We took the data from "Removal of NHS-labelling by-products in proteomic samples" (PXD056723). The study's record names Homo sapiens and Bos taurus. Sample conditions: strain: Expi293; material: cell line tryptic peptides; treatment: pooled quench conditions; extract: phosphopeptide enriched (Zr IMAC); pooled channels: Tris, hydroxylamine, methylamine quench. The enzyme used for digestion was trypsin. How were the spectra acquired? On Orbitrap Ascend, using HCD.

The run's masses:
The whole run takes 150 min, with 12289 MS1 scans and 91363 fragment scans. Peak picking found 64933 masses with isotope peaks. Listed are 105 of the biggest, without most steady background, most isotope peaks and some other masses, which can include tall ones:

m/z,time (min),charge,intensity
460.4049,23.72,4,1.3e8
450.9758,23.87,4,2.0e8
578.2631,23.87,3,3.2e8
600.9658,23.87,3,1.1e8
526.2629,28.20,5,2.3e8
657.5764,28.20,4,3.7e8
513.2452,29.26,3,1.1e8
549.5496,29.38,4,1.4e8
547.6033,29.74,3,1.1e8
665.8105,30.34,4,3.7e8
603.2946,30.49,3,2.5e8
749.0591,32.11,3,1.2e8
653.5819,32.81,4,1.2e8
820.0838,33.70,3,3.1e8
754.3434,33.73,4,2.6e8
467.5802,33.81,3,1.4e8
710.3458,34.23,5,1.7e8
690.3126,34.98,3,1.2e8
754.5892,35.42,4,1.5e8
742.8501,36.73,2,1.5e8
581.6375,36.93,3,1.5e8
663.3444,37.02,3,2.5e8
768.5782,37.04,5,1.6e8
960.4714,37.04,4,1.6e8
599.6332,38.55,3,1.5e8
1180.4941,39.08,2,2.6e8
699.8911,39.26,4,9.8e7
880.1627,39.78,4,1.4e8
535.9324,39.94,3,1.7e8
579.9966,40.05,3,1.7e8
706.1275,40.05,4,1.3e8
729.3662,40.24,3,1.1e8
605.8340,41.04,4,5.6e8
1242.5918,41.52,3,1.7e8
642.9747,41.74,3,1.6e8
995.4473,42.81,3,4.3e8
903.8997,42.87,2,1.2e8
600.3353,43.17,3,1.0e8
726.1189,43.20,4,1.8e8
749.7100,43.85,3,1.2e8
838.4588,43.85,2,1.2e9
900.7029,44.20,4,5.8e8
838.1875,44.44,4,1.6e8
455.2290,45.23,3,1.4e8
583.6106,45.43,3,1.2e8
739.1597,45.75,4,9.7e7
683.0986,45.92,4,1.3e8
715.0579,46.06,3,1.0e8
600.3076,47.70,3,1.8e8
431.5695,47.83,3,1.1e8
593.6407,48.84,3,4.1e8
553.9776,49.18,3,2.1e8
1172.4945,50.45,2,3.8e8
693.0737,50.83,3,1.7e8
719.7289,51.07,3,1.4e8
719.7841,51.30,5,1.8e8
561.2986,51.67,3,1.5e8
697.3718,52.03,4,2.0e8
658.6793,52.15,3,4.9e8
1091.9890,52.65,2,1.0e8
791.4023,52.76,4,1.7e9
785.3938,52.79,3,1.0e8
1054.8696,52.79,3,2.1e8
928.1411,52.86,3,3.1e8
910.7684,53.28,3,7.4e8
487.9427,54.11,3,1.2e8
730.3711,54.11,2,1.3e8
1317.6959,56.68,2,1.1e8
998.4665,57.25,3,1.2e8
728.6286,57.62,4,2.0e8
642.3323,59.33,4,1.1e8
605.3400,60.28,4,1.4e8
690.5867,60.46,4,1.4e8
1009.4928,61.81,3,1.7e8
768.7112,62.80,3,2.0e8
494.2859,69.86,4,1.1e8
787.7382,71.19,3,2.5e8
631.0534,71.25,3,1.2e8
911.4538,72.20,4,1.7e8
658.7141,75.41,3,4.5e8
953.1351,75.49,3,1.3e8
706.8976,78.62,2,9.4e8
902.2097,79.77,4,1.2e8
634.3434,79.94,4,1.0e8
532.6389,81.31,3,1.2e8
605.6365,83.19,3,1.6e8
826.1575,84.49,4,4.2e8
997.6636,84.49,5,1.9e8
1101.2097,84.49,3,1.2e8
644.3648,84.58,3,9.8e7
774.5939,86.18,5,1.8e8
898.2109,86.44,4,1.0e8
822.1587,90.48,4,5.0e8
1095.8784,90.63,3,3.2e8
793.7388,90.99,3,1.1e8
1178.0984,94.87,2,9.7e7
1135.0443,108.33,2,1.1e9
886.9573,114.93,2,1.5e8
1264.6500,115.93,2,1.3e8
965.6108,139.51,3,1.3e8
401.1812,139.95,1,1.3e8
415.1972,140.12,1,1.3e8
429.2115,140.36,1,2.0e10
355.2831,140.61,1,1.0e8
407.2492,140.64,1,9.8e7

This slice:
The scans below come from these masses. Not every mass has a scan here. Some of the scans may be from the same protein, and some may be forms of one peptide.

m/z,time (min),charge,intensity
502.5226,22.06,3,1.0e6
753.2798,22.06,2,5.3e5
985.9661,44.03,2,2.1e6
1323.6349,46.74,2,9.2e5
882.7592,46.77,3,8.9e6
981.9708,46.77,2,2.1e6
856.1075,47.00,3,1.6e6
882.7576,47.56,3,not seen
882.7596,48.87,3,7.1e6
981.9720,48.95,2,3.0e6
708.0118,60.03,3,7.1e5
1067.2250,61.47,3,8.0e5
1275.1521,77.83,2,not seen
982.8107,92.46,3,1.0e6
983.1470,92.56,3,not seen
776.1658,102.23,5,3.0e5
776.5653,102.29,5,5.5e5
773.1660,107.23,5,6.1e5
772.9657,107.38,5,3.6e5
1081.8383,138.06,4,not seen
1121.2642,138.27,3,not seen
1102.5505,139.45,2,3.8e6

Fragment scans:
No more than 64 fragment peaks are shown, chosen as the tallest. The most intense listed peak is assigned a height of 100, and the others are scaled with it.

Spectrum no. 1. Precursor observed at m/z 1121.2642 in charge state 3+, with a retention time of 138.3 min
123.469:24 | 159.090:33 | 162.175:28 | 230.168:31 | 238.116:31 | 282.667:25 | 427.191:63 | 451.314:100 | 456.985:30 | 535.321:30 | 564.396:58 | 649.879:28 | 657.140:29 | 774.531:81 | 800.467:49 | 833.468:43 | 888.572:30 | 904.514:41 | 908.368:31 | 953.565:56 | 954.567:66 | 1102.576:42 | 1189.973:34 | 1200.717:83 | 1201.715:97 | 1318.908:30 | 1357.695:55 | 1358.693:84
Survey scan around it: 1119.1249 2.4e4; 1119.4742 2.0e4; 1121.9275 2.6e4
Peak identities: 451.314 = y(1), 564.396 = y(2), 774.531 = y(4), 888.572 = y(5), 1200.717 = y(8), 953.565 = y(15)++, 1357.695 = y(22)++, 833.468 = b(4), 904.514 = b(5), 1102.576 = b(7)-H3PO4, 427.191 = int. PSQN, 159.090 = Imm-W, 1201.715 = y(8) 13C
Leading candidate: (tmtpro)-TQLWAS(ph)EPGTPPLPTSLPSQNPILK(tmtpro) via the M+1 peak - 0.55; else (tmtpro)-TQLWAS(ph)EPGTPPLPTSLPSQ(deam)NPILK(tmtpro) - 0.15; else (tmtpro)-TQLWASEPGT(ph)PPLPTSLPSQNPILK(tmtpro) via the M+1 peak - 0.15; else anything else - 0.15
Protein: Serrate RNA effector molecule homolog (SRRT, Q9BXP5)

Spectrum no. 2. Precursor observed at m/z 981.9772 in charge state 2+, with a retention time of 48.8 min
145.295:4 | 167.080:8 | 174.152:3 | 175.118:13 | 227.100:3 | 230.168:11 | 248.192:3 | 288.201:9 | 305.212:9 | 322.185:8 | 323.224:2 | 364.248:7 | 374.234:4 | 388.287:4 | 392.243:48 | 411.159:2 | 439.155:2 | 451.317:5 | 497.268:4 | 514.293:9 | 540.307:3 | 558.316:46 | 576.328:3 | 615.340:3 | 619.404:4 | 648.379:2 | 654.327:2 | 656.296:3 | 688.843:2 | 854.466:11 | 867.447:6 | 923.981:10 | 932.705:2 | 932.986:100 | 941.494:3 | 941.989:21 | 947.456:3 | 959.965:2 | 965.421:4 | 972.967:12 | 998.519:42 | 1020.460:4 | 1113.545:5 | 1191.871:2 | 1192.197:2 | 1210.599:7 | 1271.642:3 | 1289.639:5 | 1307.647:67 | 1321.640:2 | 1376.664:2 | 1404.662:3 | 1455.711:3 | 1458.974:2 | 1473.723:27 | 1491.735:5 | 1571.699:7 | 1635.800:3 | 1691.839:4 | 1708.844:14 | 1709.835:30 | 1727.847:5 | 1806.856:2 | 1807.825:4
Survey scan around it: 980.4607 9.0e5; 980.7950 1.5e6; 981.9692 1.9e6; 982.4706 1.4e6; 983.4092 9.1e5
Peak identities: 175.118 = y(1), 288.201 = y(2), 514.293 = y(4), 615.340 = y(5), 854.466 = y(8), 941.494 = y(9), 998.519 = y(10), 1113.545 = y(11), 1210.599 = y(12), 1307.647 = y(13), 654.327 = y(13)++, 1571.699 = y(15), 392.243 = b(1), 656.296 = b(3), 965.421 = b(6), 497.268 = y(4)-NH3, 1289.639 = y(13)-H2O, 1376.664 = y(14)-H3PO4, 688.843 = y(14)-H3PO4++, 1473.723 = y(15)-H3PO4, 558.316 = b(3)-H3PO4, 867.447 = b(6)-H3PO4, 364.248 = a(1), 932.986 = precursor-H3PO4++, 972.967 = precursor-H2O++, 227.100 = int. PE, 305.212 = intact tag
Leading candidate: (tmtpro)-SPS(ph)PPDGSPAATPEIR - 0.99
Protein: Myc box-dependent-interacting protein 1 (BIN1, O00499)

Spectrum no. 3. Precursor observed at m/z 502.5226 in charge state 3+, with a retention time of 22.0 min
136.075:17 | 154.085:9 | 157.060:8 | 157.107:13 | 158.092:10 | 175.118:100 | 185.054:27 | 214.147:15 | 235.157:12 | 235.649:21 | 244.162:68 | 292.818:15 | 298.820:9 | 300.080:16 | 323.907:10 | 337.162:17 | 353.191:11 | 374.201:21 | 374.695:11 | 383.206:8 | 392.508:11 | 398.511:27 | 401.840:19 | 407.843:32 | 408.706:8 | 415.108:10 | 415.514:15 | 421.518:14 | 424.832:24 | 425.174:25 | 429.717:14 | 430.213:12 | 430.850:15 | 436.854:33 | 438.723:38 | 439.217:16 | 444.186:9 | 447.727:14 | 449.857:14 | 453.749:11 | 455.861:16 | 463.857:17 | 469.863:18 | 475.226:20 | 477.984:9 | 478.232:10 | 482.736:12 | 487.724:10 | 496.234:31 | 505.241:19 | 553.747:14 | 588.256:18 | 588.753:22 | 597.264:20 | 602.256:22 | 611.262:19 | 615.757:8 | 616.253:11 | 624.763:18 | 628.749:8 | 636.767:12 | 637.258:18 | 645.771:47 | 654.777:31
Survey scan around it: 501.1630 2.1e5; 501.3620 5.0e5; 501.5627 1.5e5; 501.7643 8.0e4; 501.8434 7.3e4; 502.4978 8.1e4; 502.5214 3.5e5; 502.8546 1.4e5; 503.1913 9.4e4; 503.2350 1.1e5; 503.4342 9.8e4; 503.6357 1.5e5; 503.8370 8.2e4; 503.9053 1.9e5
Peak identities: 175.118 = y(1), 244.162 = y(3)++, 383.206 = y(5)++, 447.727 = y(6)++, 505.241 = y(7)++, 157.107 = y(1)-H2O, 158.092 = y(1)-NH3, 235.649 = y(3)-NH3++, 374.201 = y(5)-H2O++, 374.695 = y(5)-NH3++, 438.723 = y(6)-H2O++, 439.217 = y(6)-NH3++, 496.234 = y(7)-H2O++, 553.747 = y(8)-H2O++, 597.264 = y(9)-H3PO4++, 654.777 = y(10)-H3PO4++, 469.863 = precursor-H3PO4+++, 136.075 = Imm-Y
Leading candidate: (ac)-GDS(ph)DDEYDRRR - 0.99
Protein: Serrate RNA effector molecule homolog (SRRT, Q9BXP5)

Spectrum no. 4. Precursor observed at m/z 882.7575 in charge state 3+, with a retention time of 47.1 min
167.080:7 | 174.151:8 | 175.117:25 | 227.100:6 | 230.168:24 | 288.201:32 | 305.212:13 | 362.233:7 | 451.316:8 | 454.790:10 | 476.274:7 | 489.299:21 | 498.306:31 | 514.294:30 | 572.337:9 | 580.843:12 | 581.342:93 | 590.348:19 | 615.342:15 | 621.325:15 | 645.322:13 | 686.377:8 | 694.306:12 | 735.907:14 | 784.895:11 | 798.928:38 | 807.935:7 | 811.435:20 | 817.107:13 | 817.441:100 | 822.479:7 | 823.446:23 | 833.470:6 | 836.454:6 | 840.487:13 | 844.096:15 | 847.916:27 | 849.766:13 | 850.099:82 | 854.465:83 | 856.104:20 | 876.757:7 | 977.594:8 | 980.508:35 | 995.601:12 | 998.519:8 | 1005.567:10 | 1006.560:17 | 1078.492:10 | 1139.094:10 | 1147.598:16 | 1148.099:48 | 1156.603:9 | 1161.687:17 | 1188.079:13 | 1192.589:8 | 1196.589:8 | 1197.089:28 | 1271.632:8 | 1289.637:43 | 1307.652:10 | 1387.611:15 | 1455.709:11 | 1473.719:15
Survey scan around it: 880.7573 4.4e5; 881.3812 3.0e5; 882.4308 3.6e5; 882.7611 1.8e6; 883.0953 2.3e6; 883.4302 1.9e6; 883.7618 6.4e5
Against scan 2, the neutral mass is about 683.31 Da heavier. Shared peaks include that scan's y(1), y(2), y(4), y(5) and y(8).
Peak identities: 175.117 = y(1), 288.201 = y(2), 514.294 = y(4), 615.342 = y(5), 686.377 = y(6), 854.465 = y(8), 1078.492 = y(10), 1387.611 = y(13), 694.306 = y(13)++, 362.233 = b(1), 476.274 = b(2), 454.790 = b(3)++, 995.601 = b(4), 498.306 = b(4)++, 784.895 = b(9)++, 836.454 = y(8)-H2O, 980.508 = y(10)-H3PO4, 1192.589 = y(12)-H3PO4, 1289.637 = y(13)-H3PO4, 645.322 = y(13)-H3PO4++, 977.594 = b(4)-H2O, 489.299 = b(4)-H2O++, 1161.687 = b(6)-H3PO4, 581.342 = b(6)-H3PO4++, 621.325 = b(6)-H2O++, 735.907 = b(9)-H3PO4++, 847.916 = b(11)-H3PO4++, 850.099 = precursor-H3PO4+++, 876.757 = precursor-H2O+++, 227.100 = int. PE, 305.212 = intact tag
Leading candidate: (tmtpro)-GNK(tmtpro)SPS(ph)PPDGS(ph)PAATPEIR - 0.85; else (tmtpro)-GNK(tmtpro)S(ph)PSPPDGS(ph)PAATPEIR - 0.15
The peaks do not settle the modification site.
Protein: Myc box-dependent-interacting protein 1 (BIN1, O00499)

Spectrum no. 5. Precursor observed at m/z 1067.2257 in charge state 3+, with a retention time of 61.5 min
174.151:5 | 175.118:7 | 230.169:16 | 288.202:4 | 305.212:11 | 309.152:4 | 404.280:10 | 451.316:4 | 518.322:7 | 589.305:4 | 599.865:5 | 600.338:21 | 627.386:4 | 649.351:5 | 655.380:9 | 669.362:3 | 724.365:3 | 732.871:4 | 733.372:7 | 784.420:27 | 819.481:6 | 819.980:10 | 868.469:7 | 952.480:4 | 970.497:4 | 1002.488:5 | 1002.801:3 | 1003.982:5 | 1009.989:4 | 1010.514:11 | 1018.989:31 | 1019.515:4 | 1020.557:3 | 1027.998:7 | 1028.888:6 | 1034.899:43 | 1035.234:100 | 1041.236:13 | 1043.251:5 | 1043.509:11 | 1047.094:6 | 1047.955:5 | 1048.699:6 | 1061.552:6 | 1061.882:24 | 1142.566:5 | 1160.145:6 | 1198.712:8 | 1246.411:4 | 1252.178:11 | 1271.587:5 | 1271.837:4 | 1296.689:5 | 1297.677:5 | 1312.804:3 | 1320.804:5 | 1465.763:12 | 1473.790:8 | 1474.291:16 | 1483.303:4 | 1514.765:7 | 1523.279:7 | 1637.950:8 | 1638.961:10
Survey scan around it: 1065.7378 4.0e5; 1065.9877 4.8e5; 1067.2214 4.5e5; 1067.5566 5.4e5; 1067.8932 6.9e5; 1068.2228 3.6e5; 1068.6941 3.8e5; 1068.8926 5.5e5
Peak identities: 175.118 = y(1), 288.202 = y(2), 600.338 = y(5), 1296.689 = y(8), 868.469 = y(13)++, 404.280 = b(1), 518.322 = b(2), 655.380 = b(3), 784.420 = b(4), 1010.514 = b(6), 732.871 = b(12)++, 952.480 = b(17)++, 669.362 = y(6)-H3PO4, 1198.712 = y(8)-H3PO4, 599.865 = y(8)-H3PO4++, 1637.950 = y(13)-H3PO4, 819.481 = y(13)-H3PO4++, 627.386 = a(3), 1061.552 = precursor-NH3+++, 305.212 = intact tag, 819.980 = y(13)-H3PO4++ 13C, 1638.961 = y(13)-H3PO4 13C
Leading candidate: (tmtpro)-VNHEPEPAGGATPGATLPK(tmtpro)S(ph)PSQLR - 0.90
Protein: Myc box-dependent-interacting protein 1 (BIN1, O00499)

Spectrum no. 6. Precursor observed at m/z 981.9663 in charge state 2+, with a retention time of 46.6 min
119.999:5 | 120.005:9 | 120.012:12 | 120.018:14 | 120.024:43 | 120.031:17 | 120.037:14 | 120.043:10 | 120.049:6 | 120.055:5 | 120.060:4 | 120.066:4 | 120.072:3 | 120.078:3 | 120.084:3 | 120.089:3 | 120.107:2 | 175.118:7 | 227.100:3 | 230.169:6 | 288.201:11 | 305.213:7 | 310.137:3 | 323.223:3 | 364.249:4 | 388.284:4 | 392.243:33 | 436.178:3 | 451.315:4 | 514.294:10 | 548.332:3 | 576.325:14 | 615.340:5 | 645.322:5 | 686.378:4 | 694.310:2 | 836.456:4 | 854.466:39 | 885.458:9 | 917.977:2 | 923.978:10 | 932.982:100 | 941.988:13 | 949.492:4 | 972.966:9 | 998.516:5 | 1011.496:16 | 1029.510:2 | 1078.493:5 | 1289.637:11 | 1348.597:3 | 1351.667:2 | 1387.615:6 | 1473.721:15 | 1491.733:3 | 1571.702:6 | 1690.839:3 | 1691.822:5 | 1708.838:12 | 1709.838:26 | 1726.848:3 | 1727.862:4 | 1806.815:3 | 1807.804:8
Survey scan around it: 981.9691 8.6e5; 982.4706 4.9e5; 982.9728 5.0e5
The same precursor as scan 2, but 2 min earlier. A modification may sit on another residue here, which would move the fragments between the two sites. Shared peaks include that scan's b(1), y(1), y(2), y(4), y(5), y(8) and y(15).
Peak identities: 175.118 = y(1), 288.201 = y(2), 514.294 = y(4), 615.340 = y(5), 686.378 = y(6), 854.466 = y(8), 1078.493 = y(10), 1387.615 = y(13), 694.310 = y(13)++, 1571.702 = y(15), 392.243 = b(1), 576.325 = b(3), 885.458 = b(6), 1348.597 = b(11), 836.456 = y(8)-H2O, 1289.637 = y(13)-H3PO4, 645.322 = y(13)-H3PO4++, 1473.721 = y(15)-H3PO4, 1011.496 = b(8)-H3PO4, 1351.667 = b(12)-H3PO4, 1690.839 = b(15)-H3PO4, 364.249 = a(1), 548.332 = a(3), 932.982 = precursor-H3PO4++, 972.966 = precursor-H2O++, 227.100 = int. PE, 310.137 = int. PPD, 305.213 = intact tag
Leading candidate: (tmtpro)-SPSPPDGS(ph)PAATPEIR - 0.99
Protein: Myc box-dependent-interacting protein 1 (BIN1, O00499)

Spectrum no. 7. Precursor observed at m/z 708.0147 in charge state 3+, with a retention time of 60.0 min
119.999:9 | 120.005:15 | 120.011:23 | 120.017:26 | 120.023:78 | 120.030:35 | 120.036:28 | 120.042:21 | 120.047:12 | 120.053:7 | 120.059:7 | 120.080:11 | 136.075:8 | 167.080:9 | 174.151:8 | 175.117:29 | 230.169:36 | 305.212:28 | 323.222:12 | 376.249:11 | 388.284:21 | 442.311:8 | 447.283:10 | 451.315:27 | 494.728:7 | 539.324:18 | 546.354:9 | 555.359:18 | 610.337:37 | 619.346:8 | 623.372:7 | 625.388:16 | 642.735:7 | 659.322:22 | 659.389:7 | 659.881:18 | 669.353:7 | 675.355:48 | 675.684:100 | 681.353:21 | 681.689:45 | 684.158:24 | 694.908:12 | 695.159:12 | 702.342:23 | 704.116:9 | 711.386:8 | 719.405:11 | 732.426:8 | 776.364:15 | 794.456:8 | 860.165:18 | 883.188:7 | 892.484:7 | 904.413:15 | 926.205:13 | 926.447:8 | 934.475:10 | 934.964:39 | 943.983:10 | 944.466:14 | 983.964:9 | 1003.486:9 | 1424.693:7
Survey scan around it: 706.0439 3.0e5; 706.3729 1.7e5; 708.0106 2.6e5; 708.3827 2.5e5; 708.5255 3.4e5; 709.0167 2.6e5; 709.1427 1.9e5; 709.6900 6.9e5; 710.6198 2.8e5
Peak identities: 175.117 = y(1), 776.364 = y(7), 904.413 = y(8), 1003.486 = y(9), 376.249 = b(1), 494.728 = b(6)-H2O++, 675.355 = precursor-H3PO4+++, 702.342 = precursor-NH3+++, 136.075 = Imm-Y, 305.212 = intact tag, 675.684 = precursor-H3PO4+++ 13C
Leading candidate: (tmtpro)-ARSY(ph)GSLVQSAC(cam)SPVR - 0.70; else (tmtpro)-ARSYGS(ph)LVQSAC(cam)SPVR - 0.15; else anything else - 0.15
The peaks do not settle the modification site.
Protein: LysM and putative peptidoglycan-binding domain-containing protein 1 (LYSMD1, Q96S90)

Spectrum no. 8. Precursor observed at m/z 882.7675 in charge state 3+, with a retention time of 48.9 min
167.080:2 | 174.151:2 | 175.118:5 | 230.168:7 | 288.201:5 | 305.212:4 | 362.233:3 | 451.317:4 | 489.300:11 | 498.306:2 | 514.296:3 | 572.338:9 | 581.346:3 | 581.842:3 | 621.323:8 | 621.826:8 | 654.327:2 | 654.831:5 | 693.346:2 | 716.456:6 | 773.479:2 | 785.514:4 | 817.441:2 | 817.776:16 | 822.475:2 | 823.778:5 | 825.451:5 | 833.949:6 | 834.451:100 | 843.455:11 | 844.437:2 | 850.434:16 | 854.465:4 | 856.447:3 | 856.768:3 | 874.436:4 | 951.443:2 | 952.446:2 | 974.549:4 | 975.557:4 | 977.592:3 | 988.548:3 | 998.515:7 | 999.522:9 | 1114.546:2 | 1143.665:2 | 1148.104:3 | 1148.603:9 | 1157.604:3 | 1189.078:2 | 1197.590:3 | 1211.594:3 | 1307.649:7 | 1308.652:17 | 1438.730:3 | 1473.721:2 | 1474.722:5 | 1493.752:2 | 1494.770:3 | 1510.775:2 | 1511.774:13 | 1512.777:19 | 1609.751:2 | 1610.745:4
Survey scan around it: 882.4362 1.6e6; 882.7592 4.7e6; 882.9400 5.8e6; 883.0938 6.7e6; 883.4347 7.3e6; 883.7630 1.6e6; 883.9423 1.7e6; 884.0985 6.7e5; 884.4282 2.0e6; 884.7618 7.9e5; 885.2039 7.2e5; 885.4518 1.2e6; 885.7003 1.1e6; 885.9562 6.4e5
The same precursor as scan 4, but 2 min later. A modification may sit on another residue here, which would move the fragments between the two sites. Recurring here: scan 4's b(1), y(1), y(2), y(4) and y(8).
Peak identities: 175.118 = y(1), 288.201 = y(2), 514.296 = y(4), 854.465 = y(8), 998.515 = y(10), 1307.649 = y(13), 654.327 = y(13)++, 362.233 = b(1), 1473.721 = y(15)-H3PO4, 977.592 = b(4)-H3PO4, 489.300 = b(4)-H3PO4++, 621.323 = b(6)-H3PO4++, 305.212 = intact tag, 621.826 = b(6)-H3PO4++ 13C
Leading candidate: (tmtpro)-GNK(tmtpro)S(ph)PS(ph)PPDGSPAATPEIR - 0.90
Protein: Myc box-dependent-interacting protein 1 (BIN1, O00499)

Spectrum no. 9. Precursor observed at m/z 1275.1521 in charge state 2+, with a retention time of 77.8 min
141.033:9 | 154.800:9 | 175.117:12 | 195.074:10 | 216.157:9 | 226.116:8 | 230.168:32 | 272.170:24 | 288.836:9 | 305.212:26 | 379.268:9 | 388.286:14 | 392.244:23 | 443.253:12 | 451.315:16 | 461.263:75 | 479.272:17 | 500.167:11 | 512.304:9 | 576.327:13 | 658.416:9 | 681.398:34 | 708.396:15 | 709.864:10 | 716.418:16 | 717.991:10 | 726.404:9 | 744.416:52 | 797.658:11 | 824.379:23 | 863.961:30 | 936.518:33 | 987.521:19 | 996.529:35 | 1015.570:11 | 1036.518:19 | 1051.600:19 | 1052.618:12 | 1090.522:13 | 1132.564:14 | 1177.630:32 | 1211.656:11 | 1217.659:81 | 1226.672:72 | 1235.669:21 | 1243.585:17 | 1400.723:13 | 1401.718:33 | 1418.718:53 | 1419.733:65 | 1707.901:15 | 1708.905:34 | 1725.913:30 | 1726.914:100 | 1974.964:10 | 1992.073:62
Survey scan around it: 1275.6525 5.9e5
Peak identities: 175.117 = y(1), 272.170 = y(2), 681.398 = y(6), 936.518 = y(9), 392.244 = b(1), 479.272 = b(2), 576.327 = b(3), 744.416 = b(5), 1051.600 = b(8), 1400.723 = y(15)-H3PO4, 1707.901 = y(18)-H3PO4, 461.263 = b(2)-H2O, 726.404 = b(5)-H2O, 716.418 = a(5), 305.212 = intact tag
Leading candidate: (tmtpro)-SSPPAPPLPPGSGS(ph)PGTPQALPR - 0.70; else (tmtpro)-SSPPAPPLPPGS(ph)GSPGTPQALPR - 0.15; else anything else - 0.15
The peaks do not settle the modification site.
Protein: SH3 domain-binding protein 1 (SH3BP1, Q9Y3L3)

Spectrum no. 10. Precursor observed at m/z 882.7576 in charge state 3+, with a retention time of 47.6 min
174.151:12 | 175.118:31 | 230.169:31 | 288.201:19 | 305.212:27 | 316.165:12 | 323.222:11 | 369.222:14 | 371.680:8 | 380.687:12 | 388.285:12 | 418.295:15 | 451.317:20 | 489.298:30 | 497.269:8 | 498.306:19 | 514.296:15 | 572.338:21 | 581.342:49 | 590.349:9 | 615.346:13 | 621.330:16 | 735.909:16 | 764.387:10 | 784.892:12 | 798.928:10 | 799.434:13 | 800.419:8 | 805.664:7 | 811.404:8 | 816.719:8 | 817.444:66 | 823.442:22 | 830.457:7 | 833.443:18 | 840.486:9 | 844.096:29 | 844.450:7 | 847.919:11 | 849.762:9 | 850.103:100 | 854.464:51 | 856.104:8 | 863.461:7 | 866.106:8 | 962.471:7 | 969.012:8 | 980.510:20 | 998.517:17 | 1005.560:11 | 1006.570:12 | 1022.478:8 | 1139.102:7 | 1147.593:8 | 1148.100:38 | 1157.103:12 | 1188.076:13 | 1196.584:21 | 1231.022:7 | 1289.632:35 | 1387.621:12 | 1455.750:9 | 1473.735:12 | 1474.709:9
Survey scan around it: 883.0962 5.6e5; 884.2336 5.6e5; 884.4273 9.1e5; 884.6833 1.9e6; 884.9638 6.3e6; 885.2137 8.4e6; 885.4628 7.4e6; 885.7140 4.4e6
Same precursor as scan 4 and at about the same time. Shared peaks include scan 4's b(4)++, b(9)++, y(1), y(2), y(4), y(5), y(8) and y(13).
Peak identities: 175.118 = y(1), 288.201 = y(2), 514.296 = y(4), 615.346 = y(5), 854.464 = y(8), 1387.621 = y(13), 498.306 = b(4)++, 784.892 = b(9)++, 497.269 = y(4)-NH3, 980.510 = y(10)-H3PO4, 1289.632 = y(13)-H3PO4, 489.298 = b(4)-H2O++, 581.342 = b(6)-H3PO4++, 621.330 = b(6)-H2O++, 735.909 = b(9)-H3PO4++, 847.919 = b(11)-H3PO4++, 850.103 = precursor-H3PO4+++, 305.212 = intact tag
Leading candidate: (tmtpro)-GNK(tmtpro)SPS(ph)PPDGS(ph)PAATPEIR - 0.55; else (tmtpro)-GNK(tmtpro)S(ph)PSPPDGS(ph)PAATPEIR - 0.30
The peaks do not settle the modification site.
Protein: Myc box-dependent-interacting protein 1 (BIN1, O00499)

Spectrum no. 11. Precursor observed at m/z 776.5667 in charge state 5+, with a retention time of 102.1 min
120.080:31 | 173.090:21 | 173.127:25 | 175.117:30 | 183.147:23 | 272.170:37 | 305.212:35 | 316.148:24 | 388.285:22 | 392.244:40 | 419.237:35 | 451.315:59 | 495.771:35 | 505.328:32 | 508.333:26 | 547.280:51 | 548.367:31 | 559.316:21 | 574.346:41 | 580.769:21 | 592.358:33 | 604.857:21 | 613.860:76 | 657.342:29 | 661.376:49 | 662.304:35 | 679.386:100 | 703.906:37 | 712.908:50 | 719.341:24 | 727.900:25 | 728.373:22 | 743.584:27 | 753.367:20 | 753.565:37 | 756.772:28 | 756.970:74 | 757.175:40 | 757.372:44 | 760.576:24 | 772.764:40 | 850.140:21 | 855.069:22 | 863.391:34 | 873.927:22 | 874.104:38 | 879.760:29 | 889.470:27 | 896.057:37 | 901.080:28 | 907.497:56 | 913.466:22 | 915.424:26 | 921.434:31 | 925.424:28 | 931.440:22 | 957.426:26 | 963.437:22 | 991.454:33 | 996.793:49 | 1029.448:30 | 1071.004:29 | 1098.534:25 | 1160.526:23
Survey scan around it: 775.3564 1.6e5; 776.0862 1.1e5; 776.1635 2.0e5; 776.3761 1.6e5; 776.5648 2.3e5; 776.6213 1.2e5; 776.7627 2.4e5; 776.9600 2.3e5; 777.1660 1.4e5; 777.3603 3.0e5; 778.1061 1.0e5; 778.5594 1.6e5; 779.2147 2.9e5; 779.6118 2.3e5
Peak identities: 175.117 = y(1), 272.170 = y(2), 419.237 = y(3), 657.342 = y(5), 728.373 = y(6), 392.244 = b(1), 505.328 = b(2), 592.358 = b(3), 679.386 = b(4), 907.497 = b(6), 574.346 = b(3)-H2O, 661.376 = b(4)-H2O, 772.764 = precursor-NH3^5, 316.148 = int. SLD, 120.080 = Imm-F, 305.212 = intact tag
Leading candidate: (tmtpro)-SLSSLDTALAELRENHGQADHS(ph)PSM(ox)TATHFPR via the M+2 peak - 0.40; else (tmtpro)-SLSSLDT(ph)ALAELRENHGQADHSPSM(ox)TATHFPR via the M+2 peak - 0.40; else anything else - 0.20
The peaks do not settle the modification site.
Protein: SH3 domain-binding protein 1 (SH3BP1, Q9Y3L3) (or a close relative), if the peptide is right

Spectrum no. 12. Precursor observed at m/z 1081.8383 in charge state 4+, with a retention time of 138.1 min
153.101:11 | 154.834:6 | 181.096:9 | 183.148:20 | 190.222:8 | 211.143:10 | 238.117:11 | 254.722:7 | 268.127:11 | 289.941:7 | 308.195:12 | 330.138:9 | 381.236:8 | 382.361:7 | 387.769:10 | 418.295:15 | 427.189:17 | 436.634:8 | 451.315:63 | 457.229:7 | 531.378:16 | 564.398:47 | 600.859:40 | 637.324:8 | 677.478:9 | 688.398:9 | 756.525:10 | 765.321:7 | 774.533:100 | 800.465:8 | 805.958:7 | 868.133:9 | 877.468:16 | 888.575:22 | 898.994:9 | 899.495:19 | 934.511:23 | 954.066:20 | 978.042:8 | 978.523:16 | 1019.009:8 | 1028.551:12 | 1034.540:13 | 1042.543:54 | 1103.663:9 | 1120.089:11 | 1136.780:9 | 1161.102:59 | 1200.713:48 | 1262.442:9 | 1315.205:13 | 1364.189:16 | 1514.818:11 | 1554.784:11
Peak identities: 451.315 = y(1), 564.398 = y(2), 677.478 = y(3), 774.533 = y(4), 387.769 = y(4)++, 888.575 = y(5), 1103.663 = y(7), 1200.713 = y(8), 600.859 = y(8)++, 418.295 = b(1), 531.378 = b(2), 805.958 = b(11)++, 898.994 = b(12)++, 934.511 = b(13)++, 1042.543 = b(15)++, 756.525 = y(4)-H2O, 1161.102 = b(18)-H3PO4++, 183.148 = int. PL-CO, 211.143 = int. PL, 308.195 = int. PPL, 330.138 = int. SQN, 427.189 = int. PSQN, 637.324 = int. PSQNPI, 899.495 = b(12)++ 13C
Leading candidate: (tmtpro)-LIHTLDDRTQLWASEPGT(ph)PPLPTSLPSQNPILK(tmtpro) - 0.80; else (tmtpro)-LIHTLDDRTQLWASEPGTPPLPTS(ph)LPSQNPILK(tmtpro) - 0.05; else anything else - 0.15
The peaks do not settle the modification site.
Protein: Serrate RNA effector molecule homolog (SRRT, Q9BXP5)

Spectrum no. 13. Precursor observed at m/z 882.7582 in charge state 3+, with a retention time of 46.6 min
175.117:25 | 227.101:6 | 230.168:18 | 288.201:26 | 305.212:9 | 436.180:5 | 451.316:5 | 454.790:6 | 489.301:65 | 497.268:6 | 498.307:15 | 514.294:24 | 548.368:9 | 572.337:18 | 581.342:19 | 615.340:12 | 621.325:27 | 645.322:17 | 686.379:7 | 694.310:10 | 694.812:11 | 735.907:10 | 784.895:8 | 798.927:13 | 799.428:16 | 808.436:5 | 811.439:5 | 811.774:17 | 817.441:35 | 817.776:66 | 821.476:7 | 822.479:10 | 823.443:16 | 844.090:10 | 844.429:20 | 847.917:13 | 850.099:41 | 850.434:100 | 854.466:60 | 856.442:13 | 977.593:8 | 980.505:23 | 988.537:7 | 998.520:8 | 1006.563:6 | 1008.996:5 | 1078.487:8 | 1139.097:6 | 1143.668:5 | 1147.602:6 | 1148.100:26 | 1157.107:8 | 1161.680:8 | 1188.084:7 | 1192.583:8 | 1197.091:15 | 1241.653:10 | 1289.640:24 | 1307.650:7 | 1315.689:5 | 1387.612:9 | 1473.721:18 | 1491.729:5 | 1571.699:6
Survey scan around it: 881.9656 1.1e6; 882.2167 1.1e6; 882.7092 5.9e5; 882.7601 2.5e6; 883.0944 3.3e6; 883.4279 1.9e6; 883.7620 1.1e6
The same precursor as scan 4 and at about the same time. A modification may sit on another residue here, which would move the fragments between the two sites. Shared peaks include that scan's y(2), y(4), y(5), y(6), y(8), y(10), y(13) and y(13)++.
Peak identities: 175.117 = y(1), 288.201 = y(2), 514.294 = y(4), 615.340 = y(5), 686.379 = y(6), 854.466 = y(8), 1078.487 = y(10), 1387.612 = y(13), 694.310 = y(13)++, 1571.699 = y(15), 454.790 = b(3)++, 784.895 = b(9)++, 497.268 = y(4)-NH3, 980.505 = y(10)-H3PO4, 1192.583 = y(12)-H3PO4, 1289.640 = y(13)-H3PO4, 645.322 = y(13)-H3PO4++, 1473.721 = y(15)-H3PO4, 977.593 = b(4)-H3PO4, 489.301 = b(4)-H3PO4++, 1161.680 = b(6)-H3PO4, 1241.653 = b(6)-H2O, 581.342 = b(6)-H3PO4++, 621.325 = b(6)-H2O++, 735.907 = b(9)-H3PO4++, 847.917 = b(11)-H3PO4++, 850.099 = precursor-H3PO4+++, 227.101 = int. PE, 305.212 = intact tag, 694.812 = y(13)++ 13C, 850.434 = precursor-H3PO4+++ 13C
Leading candidate: (tmtpro)-GNK(tmtpro)S(ph)PSPPDGS(ph)PAATPEIR - 0.98
Protein: Myc box-dependent-interacting protein 1 (BIN1, O00499)

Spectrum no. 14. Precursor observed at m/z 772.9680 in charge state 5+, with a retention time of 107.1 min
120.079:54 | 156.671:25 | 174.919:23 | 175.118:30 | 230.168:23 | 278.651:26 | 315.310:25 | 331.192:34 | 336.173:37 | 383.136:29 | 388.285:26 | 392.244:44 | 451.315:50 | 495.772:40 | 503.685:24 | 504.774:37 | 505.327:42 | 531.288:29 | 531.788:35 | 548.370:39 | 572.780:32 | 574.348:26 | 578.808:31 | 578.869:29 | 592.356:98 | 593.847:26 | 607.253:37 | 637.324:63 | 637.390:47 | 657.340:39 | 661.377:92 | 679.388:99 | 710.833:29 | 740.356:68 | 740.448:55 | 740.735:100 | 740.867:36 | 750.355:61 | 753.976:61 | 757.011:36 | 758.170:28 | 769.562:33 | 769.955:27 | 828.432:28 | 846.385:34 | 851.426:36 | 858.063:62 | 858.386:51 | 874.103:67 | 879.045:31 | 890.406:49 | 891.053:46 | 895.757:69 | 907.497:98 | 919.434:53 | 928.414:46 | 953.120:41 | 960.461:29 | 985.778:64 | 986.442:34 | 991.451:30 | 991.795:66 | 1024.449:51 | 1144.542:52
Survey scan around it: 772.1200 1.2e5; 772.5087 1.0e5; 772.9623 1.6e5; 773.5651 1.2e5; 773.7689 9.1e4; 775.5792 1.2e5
Peak identities: 175.118 = y(1), 278.651 = y(4)++, 657.340 = y(5), 960.461 = y(8), 1144.542 = y(10), 572.780 = y(10)++, 607.253 = y(16)+++, 392.244 = b(1), 505.327 = b(2), 592.356 = b(3), 679.388 = b(4), 907.497 = b(6), 574.348 = b(3)-H2O, 661.377 = b(4)-H2O, 769.562 = precursor-NH3^5, 120.079 = Imm-F
Leading candidate: (tmtpro)-SLSSLDTALAELRENHGQADHS(ph)PSMTATHFPR - 0.55; else (tmtpro)-SLSSLDT(ph)ALAELRENHGQADHSPSMTATHFPR - 0.30
The peaks do not settle the modification site.
Protein: SH3 domain-binding protein 1 (SH3BP1, Q9Y3L3) (or a close relative)

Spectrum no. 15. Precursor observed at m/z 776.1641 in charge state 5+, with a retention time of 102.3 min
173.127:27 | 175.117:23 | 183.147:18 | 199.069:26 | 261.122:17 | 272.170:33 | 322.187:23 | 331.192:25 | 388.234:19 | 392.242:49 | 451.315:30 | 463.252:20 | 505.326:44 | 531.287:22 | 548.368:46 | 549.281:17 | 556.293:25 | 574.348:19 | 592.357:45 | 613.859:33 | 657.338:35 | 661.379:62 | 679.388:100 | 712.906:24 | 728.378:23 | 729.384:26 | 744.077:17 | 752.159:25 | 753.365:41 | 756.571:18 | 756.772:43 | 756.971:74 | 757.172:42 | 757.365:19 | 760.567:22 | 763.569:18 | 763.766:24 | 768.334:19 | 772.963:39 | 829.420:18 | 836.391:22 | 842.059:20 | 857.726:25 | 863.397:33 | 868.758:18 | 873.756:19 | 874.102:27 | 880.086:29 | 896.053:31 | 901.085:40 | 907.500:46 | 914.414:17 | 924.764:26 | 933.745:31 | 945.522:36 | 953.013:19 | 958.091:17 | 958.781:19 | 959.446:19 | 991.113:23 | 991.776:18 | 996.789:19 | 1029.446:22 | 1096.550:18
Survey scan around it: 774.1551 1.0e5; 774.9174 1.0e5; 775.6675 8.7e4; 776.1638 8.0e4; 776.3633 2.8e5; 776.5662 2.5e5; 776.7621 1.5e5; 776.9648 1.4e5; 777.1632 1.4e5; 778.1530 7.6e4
Peak identities: 175.117 = y(1), 272.170 = y(2), 556.293 = y(4), 657.338 = y(5), 728.378 = y(6), 829.420 = y(7), 392.242 = b(1), 505.326 = b(2), 592.357 = b(3), 679.388 = b(4), 907.500 = b(6), 953.013 = b(15)++, 1096.550 = y(10)-CH4SO, 574.348 = b(3)-H2O, 661.379 = b(4)-H2O, 756.571 = precursor-H3PO4^5, 756.772 = precursor-H3PO4^5 13C, 756.971 = precursor-H3PO4^5 13C2, 757.172 = precursor-H3PO4^5 13C3
Leading candidate: (tmtpro)-SLSSLDTALAELRENHGQADHS(ph)PSM(ox)TATHFPR - 0.55; else (tmtpro)-SLSSLDTALAELRENHGQADHSPS(ph)M(ox)TATHFPR - 0.20; else (tmtpro)-SLSSLDT(ph)ALAELRENHGQADHSPSM(ox)TATHFPR - 0.10; else anything else - 0.15
The peaks do not settle the modification site.
Protein: SH3 domain-binding protein 1 (SH3BP1, Q9Y3L3) (or a close relative)

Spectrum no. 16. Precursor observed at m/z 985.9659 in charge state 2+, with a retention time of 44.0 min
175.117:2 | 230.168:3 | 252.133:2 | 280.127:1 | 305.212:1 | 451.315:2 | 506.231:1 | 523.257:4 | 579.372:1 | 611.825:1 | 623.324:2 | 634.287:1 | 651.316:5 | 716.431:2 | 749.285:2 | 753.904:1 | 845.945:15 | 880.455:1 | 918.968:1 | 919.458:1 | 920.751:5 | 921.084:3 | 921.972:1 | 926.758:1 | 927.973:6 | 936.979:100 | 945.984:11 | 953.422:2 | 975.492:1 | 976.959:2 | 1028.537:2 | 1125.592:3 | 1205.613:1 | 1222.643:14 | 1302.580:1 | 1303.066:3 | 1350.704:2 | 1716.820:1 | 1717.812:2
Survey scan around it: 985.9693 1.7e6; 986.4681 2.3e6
Peak identities: 175.117 = y(1), 1028.537 = y(11), 1125.592 = y(12), 1222.643 = y(13), 611.825 = y(13)++, 1350.704 = y(14), 753.904 = y(15)++, 845.945 = y(17)++, 749.285 = b(6), 1205.613 = y(13)-NH3, 880.455 = y(18)-H3PO4++, 280.127 = b(3)-H3PO4, 523.257 = b(5)-H3PO4, 651.316 = b(6)-H3PO4, 936.979 = precursor-H3PO4++, 976.959 = precursor-H2O++, 252.133 = int. PPG
Leading candidate: (ac)-AS(ph)PSRQPPPGGSGLLQGSR - 0.98
Protein: LysM and putative peptidoglycan-binding domain-containing protein 1 (LYSMD1, Q96S90)

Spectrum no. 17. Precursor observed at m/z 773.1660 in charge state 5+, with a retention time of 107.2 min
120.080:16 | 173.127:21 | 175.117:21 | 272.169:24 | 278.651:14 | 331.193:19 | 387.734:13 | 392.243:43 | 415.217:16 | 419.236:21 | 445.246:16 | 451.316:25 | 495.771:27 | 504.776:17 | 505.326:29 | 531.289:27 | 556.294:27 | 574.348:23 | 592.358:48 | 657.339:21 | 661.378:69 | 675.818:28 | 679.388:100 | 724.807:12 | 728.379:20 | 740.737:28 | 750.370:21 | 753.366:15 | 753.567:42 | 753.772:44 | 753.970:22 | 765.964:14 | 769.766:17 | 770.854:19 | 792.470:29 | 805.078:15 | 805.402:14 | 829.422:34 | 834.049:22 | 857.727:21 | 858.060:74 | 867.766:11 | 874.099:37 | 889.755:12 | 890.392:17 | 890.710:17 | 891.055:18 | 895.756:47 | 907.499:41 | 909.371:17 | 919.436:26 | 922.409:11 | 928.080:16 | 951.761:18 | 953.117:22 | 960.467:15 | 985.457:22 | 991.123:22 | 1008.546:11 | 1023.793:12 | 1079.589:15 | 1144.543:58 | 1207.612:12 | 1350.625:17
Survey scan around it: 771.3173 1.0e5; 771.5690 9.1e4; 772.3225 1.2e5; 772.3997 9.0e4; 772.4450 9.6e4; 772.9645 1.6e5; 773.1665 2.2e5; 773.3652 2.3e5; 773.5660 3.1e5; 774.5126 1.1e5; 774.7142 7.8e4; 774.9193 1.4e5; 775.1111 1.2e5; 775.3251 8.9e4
Peak identities: 175.117 = y(1), 272.169 = y(2), 419.236 = y(3), 556.294 = y(4), 278.651 = y(4)++, 657.339 = y(5), 728.379 = y(6), 829.422 = y(7), 415.217 = y(7)++, 960.467 = y(8), 1144.543 = y(10), 724.807 = y(12)++, 890.392 = y(23)+++, 928.080 = y(24)+++, 951.761 = y(25)+++, 985.457 = y(26)+++, 1023.793 = y(27)+++, 392.243 = b(1), 505.326 = b(2), 592.358 = b(3), 679.388 = b(4), 792.470 = b(5), 907.499 = b(6), 1008.546 = b(7), 1079.589 = b(8), 805.078 = b(20)+++, 1350.625 = y(12)-H3PO4, 675.818 = y(12)-H3PO4++, 574.348 = b(3)-H2O, 661.378 = b(4)-H2O, 753.366 = precursor-H3PO4^5, 120.080 = Imm-F, 753.567 = precursor-H3PO4^5 13C, 753.772 = precursor-H3PO4^5 13C2, 753.970 = precursor-H3PO4^5 13C3
Leading candidate: (tmtpro)-SLSSLDTALAELRENHGQADHS(ph)PSMTATHFPR via the M+1 peak - 0.60; else (tmtpro)-SLSSLDTALAELREN(deam)HGQADHS(ph)PSMTATHFPR - 0.30; else (tmtpro)-SLSSLDTALAELRENHGQ(deam)ADHS(ph)PSMTATHFPR - 0.10
Deamidation and a 13C precursor both add about 1 Da.
Protein: SH3 domain-binding protein 1 (SH3BP1, Q9Y3L3) (or a close relative)

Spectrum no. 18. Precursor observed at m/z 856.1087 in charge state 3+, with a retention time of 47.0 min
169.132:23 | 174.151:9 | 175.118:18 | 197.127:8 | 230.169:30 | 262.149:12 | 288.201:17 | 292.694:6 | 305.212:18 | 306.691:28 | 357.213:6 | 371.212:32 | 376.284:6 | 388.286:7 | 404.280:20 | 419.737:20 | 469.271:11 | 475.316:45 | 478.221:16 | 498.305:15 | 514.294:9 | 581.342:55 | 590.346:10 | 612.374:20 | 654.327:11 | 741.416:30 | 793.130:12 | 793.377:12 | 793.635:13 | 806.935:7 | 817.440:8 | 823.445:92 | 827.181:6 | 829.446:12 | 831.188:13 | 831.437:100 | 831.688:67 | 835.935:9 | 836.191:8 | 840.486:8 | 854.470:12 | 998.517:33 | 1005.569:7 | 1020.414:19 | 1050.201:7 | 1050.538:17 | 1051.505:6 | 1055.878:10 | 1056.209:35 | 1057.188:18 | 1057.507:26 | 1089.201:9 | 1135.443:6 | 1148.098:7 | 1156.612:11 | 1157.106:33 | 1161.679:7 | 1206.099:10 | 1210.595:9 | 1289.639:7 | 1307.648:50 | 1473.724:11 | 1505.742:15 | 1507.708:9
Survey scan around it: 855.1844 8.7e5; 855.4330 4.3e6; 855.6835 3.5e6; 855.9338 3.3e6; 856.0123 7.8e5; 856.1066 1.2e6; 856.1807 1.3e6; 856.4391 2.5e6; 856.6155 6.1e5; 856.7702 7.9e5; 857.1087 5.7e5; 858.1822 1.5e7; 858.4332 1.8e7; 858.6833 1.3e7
Relative to scan 4, the neutral mass is about 79.95 Da lighter. Shared peaks include scan 4's b(4)++, y(1), y(2), y(4) and y(8). Moved by the same mass, divided by the ion's charge: that scan's y(13) to 1307.648, y(13)++ to 654.327.
Peak identities: 175.118 = y(1), 288.201 = y(2), 514.294 = y(4), 854.470 = y(8), 998.517 = y(10), 1210.595 = y(12), 1307.648 = y(13), 654.327 = y(13)++, 498.305 = b(4)++, 1289.639 = y(13)-H2O, 1473.724 = y(15)-H3PO4, 1161.679 = b(6)-H3PO4, 581.342 = b(6)-H3PO4++, 823.445 = precursor-H3PO4+++, 305.212 = intact tag
Leading candidate: (tmtpro)-GNK(tmtpro)SPS(ph)PPDGSPAATPEIR - 0.90
Protein: Myc box-dependent-interacting protein 1 (BIN1, O00499)

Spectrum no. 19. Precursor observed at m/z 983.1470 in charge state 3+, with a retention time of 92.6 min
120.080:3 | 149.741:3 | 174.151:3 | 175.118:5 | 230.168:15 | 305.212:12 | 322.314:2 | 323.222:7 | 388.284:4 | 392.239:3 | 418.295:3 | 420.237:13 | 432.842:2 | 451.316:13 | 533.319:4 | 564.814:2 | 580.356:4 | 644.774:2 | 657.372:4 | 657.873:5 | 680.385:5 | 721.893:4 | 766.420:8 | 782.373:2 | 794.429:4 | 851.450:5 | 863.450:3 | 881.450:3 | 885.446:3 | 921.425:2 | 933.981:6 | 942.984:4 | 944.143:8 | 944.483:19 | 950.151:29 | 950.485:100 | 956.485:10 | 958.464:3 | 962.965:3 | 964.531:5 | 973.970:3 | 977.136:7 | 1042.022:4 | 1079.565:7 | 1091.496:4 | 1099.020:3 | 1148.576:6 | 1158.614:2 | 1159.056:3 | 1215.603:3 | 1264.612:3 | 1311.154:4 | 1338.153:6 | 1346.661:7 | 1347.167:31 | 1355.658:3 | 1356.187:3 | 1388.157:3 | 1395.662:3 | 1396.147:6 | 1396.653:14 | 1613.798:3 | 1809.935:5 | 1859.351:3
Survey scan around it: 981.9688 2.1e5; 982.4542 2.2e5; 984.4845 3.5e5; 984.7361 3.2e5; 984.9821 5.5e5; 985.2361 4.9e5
Peak identities: 451.316 = y(1), 580.356 = y(2), 766.420 = y(4), 881.450 = y(5), 657.372 = y(6)++, 721.893 = y(7)++, 420.237 = b(1), 533.319 = b(2), 680.385 = b(3), 794.429 = b(4), 851.450 = b(5), 964.531 = b(6), 1079.565 = b(7), 885.446 = y(10)-H3PO4++, 1148.576 = b(8)-H3PO4, 1042.022 = b(13)-H3PO4++, 392.239 = a(1), 950.151 = precursor-H3PO4+++, 977.136 = precursor-NH3+++, 120.080 = Imm-F, 305.212 = intact tag, 657.873 = y(6)++ 13C, 950.485 = precursor-H3PO4+++ 13C
Leading candidate: (tmtpro)-DLFNGLDS(ph)EEEK(tmtpro)DGEEK(tmtpro) via the M+1 peak - 0.99
Protein: LysM and putative peptidoglycan-binding domain-containing protein 1 (LYSMD1, Q96S90)

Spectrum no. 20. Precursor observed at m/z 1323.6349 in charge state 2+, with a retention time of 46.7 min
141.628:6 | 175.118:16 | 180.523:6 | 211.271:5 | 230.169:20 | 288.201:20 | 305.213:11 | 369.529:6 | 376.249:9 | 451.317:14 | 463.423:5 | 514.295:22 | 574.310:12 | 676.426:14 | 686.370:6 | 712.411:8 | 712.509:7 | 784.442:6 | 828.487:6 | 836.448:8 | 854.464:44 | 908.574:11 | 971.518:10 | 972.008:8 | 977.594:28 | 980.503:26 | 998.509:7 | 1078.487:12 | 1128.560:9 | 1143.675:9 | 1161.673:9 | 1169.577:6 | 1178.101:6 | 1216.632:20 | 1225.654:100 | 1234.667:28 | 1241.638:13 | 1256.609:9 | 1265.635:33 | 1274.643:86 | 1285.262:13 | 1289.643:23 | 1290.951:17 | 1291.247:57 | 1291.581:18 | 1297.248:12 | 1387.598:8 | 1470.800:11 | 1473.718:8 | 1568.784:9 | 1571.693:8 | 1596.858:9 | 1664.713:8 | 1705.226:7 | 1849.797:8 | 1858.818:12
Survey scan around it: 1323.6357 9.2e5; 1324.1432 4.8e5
The same neutral mass as scan 13, at another charge and at about the same time. Recurring here: scan 13's y(1), y(2), y(4), y(8), y(10) and y(15).
Peak identities: 175.118 = y(1), 288.201 = y(2), 514.295 = y(4), 854.464 = y(8), 1078.487 = y(10), 1571.693 = y(15), 908.574 = b(3), 1568.784 = b(9), 980.503 = y(10)-H3PO4, 1289.643 = y(13)-H3PO4, 1473.718 = y(15)-H3PO4, 977.594 = b(4)-H3PO4, 1161.673 = b(6)-H3PO4, 1241.638 = b(6)-H2O, 1470.800 = b(9)-H3PO4, 1274.643 = precursor-H3PO4++, 305.213 = intact tag
Leading candidate: (tmtpro)-GNK(tmtpro)S(ph)PSPPDGS(ph)PAATPEIR - 0.98
Protein: Myc box-dependent-interacting protein 1 (BIN1, O00499)

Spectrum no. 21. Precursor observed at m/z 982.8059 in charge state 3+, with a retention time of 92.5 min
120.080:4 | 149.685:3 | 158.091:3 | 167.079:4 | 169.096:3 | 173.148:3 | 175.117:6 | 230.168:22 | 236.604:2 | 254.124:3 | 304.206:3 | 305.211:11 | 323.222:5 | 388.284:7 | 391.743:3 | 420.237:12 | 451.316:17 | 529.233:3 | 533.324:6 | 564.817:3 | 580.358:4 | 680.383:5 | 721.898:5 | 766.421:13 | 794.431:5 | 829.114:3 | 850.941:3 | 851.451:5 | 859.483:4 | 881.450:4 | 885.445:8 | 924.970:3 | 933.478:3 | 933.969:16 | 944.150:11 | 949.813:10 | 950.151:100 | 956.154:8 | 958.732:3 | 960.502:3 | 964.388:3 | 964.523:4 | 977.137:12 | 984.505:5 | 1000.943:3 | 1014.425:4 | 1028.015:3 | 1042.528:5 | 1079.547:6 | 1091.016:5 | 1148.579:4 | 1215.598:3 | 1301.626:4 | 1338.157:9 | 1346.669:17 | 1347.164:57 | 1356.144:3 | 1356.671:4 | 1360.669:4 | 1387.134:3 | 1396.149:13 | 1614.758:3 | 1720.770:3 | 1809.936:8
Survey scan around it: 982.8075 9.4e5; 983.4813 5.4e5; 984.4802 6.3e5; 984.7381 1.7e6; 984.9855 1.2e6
Peak identities: 451.316 = y(1), 580.358 = y(2), 766.421 = y(4), 881.450 = y(5), 721.898 = y(7)++, 850.941 = y(9)++, 420.237 = b(1), 533.324 = b(2), 680.383 = b(3), 794.431 = b(4), 851.451 = b(5), 1091.016 = b(13)++, 885.445 = y(10)-H3PO4++, 1028.015 = y(13)-H3PO4++, 1148.579 = b(8)-H3PO4, 984.505 = b(12)-H3PO4++, 950.151 = precursor-H3PO4+++, 977.137 = precursor-NH3+++, 120.080 = Imm-F, 305.211 = intact tag
Leading candidate: (tmtpro)-DLFNGLDS(ph)EEEK(tmtpro)DGEEK(tmtpro) - 0.99
Protein: LysM and putative peptidoglycan-binding domain-containing protein 1 (LYSMD1, Q96S90)

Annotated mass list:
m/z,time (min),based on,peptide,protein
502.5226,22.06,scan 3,(ac)-GDS(ph)DDEYDRRR,SRRT
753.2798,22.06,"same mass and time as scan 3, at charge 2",(ac)-GDS(ph)DDEYDRRR,SRRT
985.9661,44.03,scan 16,(ac)-AS(ph)PSRQPPPGGSGLLQGSR,LYSMD1
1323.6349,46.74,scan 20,(tmtpro)-GNK(tmtpro)S(ph)PSPPDGS(ph)PAATPEIR,BIN1
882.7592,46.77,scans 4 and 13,(tmtpro)-GNK(tmtpro)S(ph)PSPPDGS(ph)PAATPEIR,BIN1
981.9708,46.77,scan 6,(tmtpro)-SPSPPDGS(ph)PAATPEIR,BIN1
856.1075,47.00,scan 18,(tmtpro)-GNK(tmtpro)SPS(ph)PPDGSPAATPEIR,BIN1
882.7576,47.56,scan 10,(tmtpro)-GNK(tmtpro)SPS(ph)PPDGS(ph)PAATPEIR (site uncertain),BIN1
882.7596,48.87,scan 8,(tmtpro)-GNK(tmtpro)S(ph)PS(ph)PPDGSPAATPEIR,BIN1
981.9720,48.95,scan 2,(tmtpro)-SPS(ph)PPDGSPAATPEIR,BIN1
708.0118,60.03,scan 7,(tmtpro)-ARSY(ph)GSLVQSAC(cam)SPVR (site uncertain),LYSMD1
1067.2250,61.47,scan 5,(tmtpro)-VNHEPEPAGGATPGATLPK(tmtpro)S(ph)PSQLR,BIN1
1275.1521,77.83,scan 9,(tmtpro)-SSPPAPPLPPGSGS(ph)PGTPQALPR (site uncertain),SH3BP1
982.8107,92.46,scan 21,(tmtpro)-DLFNGLDS(ph)EEEK(tmtpro)DGEEK(tmtpro),LYSMD1
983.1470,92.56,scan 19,(tmtpro)-DLFNGLDS(ph)EEEK(tmtpro)DGEEK(tmtpro) via the M+1 peak,LYSMD1
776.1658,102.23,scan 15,(tmtpro)-SLSSLDTALAELRENHGQADHS(ph)PSM(ox)TATHFPR (site uncertain),SH3BP1 (or a close relative)
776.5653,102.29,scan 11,(tmtpro)-SLSSLDTALAELRENHGQADHS(ph)PSM(ox)TATHFPR via the M+2 peak (only a guess),"SH3BP1 (or a close relative), if the peptide is right"
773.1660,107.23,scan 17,(tmtpro)-SLSSLDTALAELRENHGQADHS(ph)PSMTATHFPR via the M+1 peak (uncertain),SH3BP1 (or a close relative)
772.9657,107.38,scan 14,(tmtpro)-SLSSLDTALAELRENHGQADHS(ph)PSMTATHFPR (site uncertain),SH3BP1 (or a close relative)
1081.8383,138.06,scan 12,(tmtpro)-LIHTLDDRTQLWASEPGT(ph)PPLPTSLPSQNPILK(tmtpro) (site uncertain),SRRT
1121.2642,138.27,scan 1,(tmtpro)-TQLWAS(ph)EPGTPPLPTSLPSQNPILK(tmtpro) via the M+1 peak (modification uncertain),SRRT
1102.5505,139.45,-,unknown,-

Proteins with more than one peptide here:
- Scans 1, 3 and 12: 3 peptides of Serrate RNA effector molecule homolog (SRRT, Q9BXP5). These scans cover residues 2-12 and 527-559 of its 876 residues.
- Scans 2, 4, 5, 6, 8, 10, 13, 18 and 20: 3 peptides of Myc box-dependent-interacting protein 1 (BIN1, O00499). These scans cover residues 293-336 of its 593 residues.
- Scans 7, 16, 19 and 21: 3 peptides of LysM and putative peptidoglycan-binding domain-containing protein 1 (LYSMD1, Q96S90). These scans cover residues 2-36 and 92-108 of its 227 residues.
- Scans 9, 14, 15 and 17: 2 peptides of SH3 domain-binding protein 1 (SH3BP1, Q9Y3L3). These scans cover residues 241-272 and 585-607 of its 701 residues. 1 of the peptides could also come from a close relative. Scan 11 may belong here too.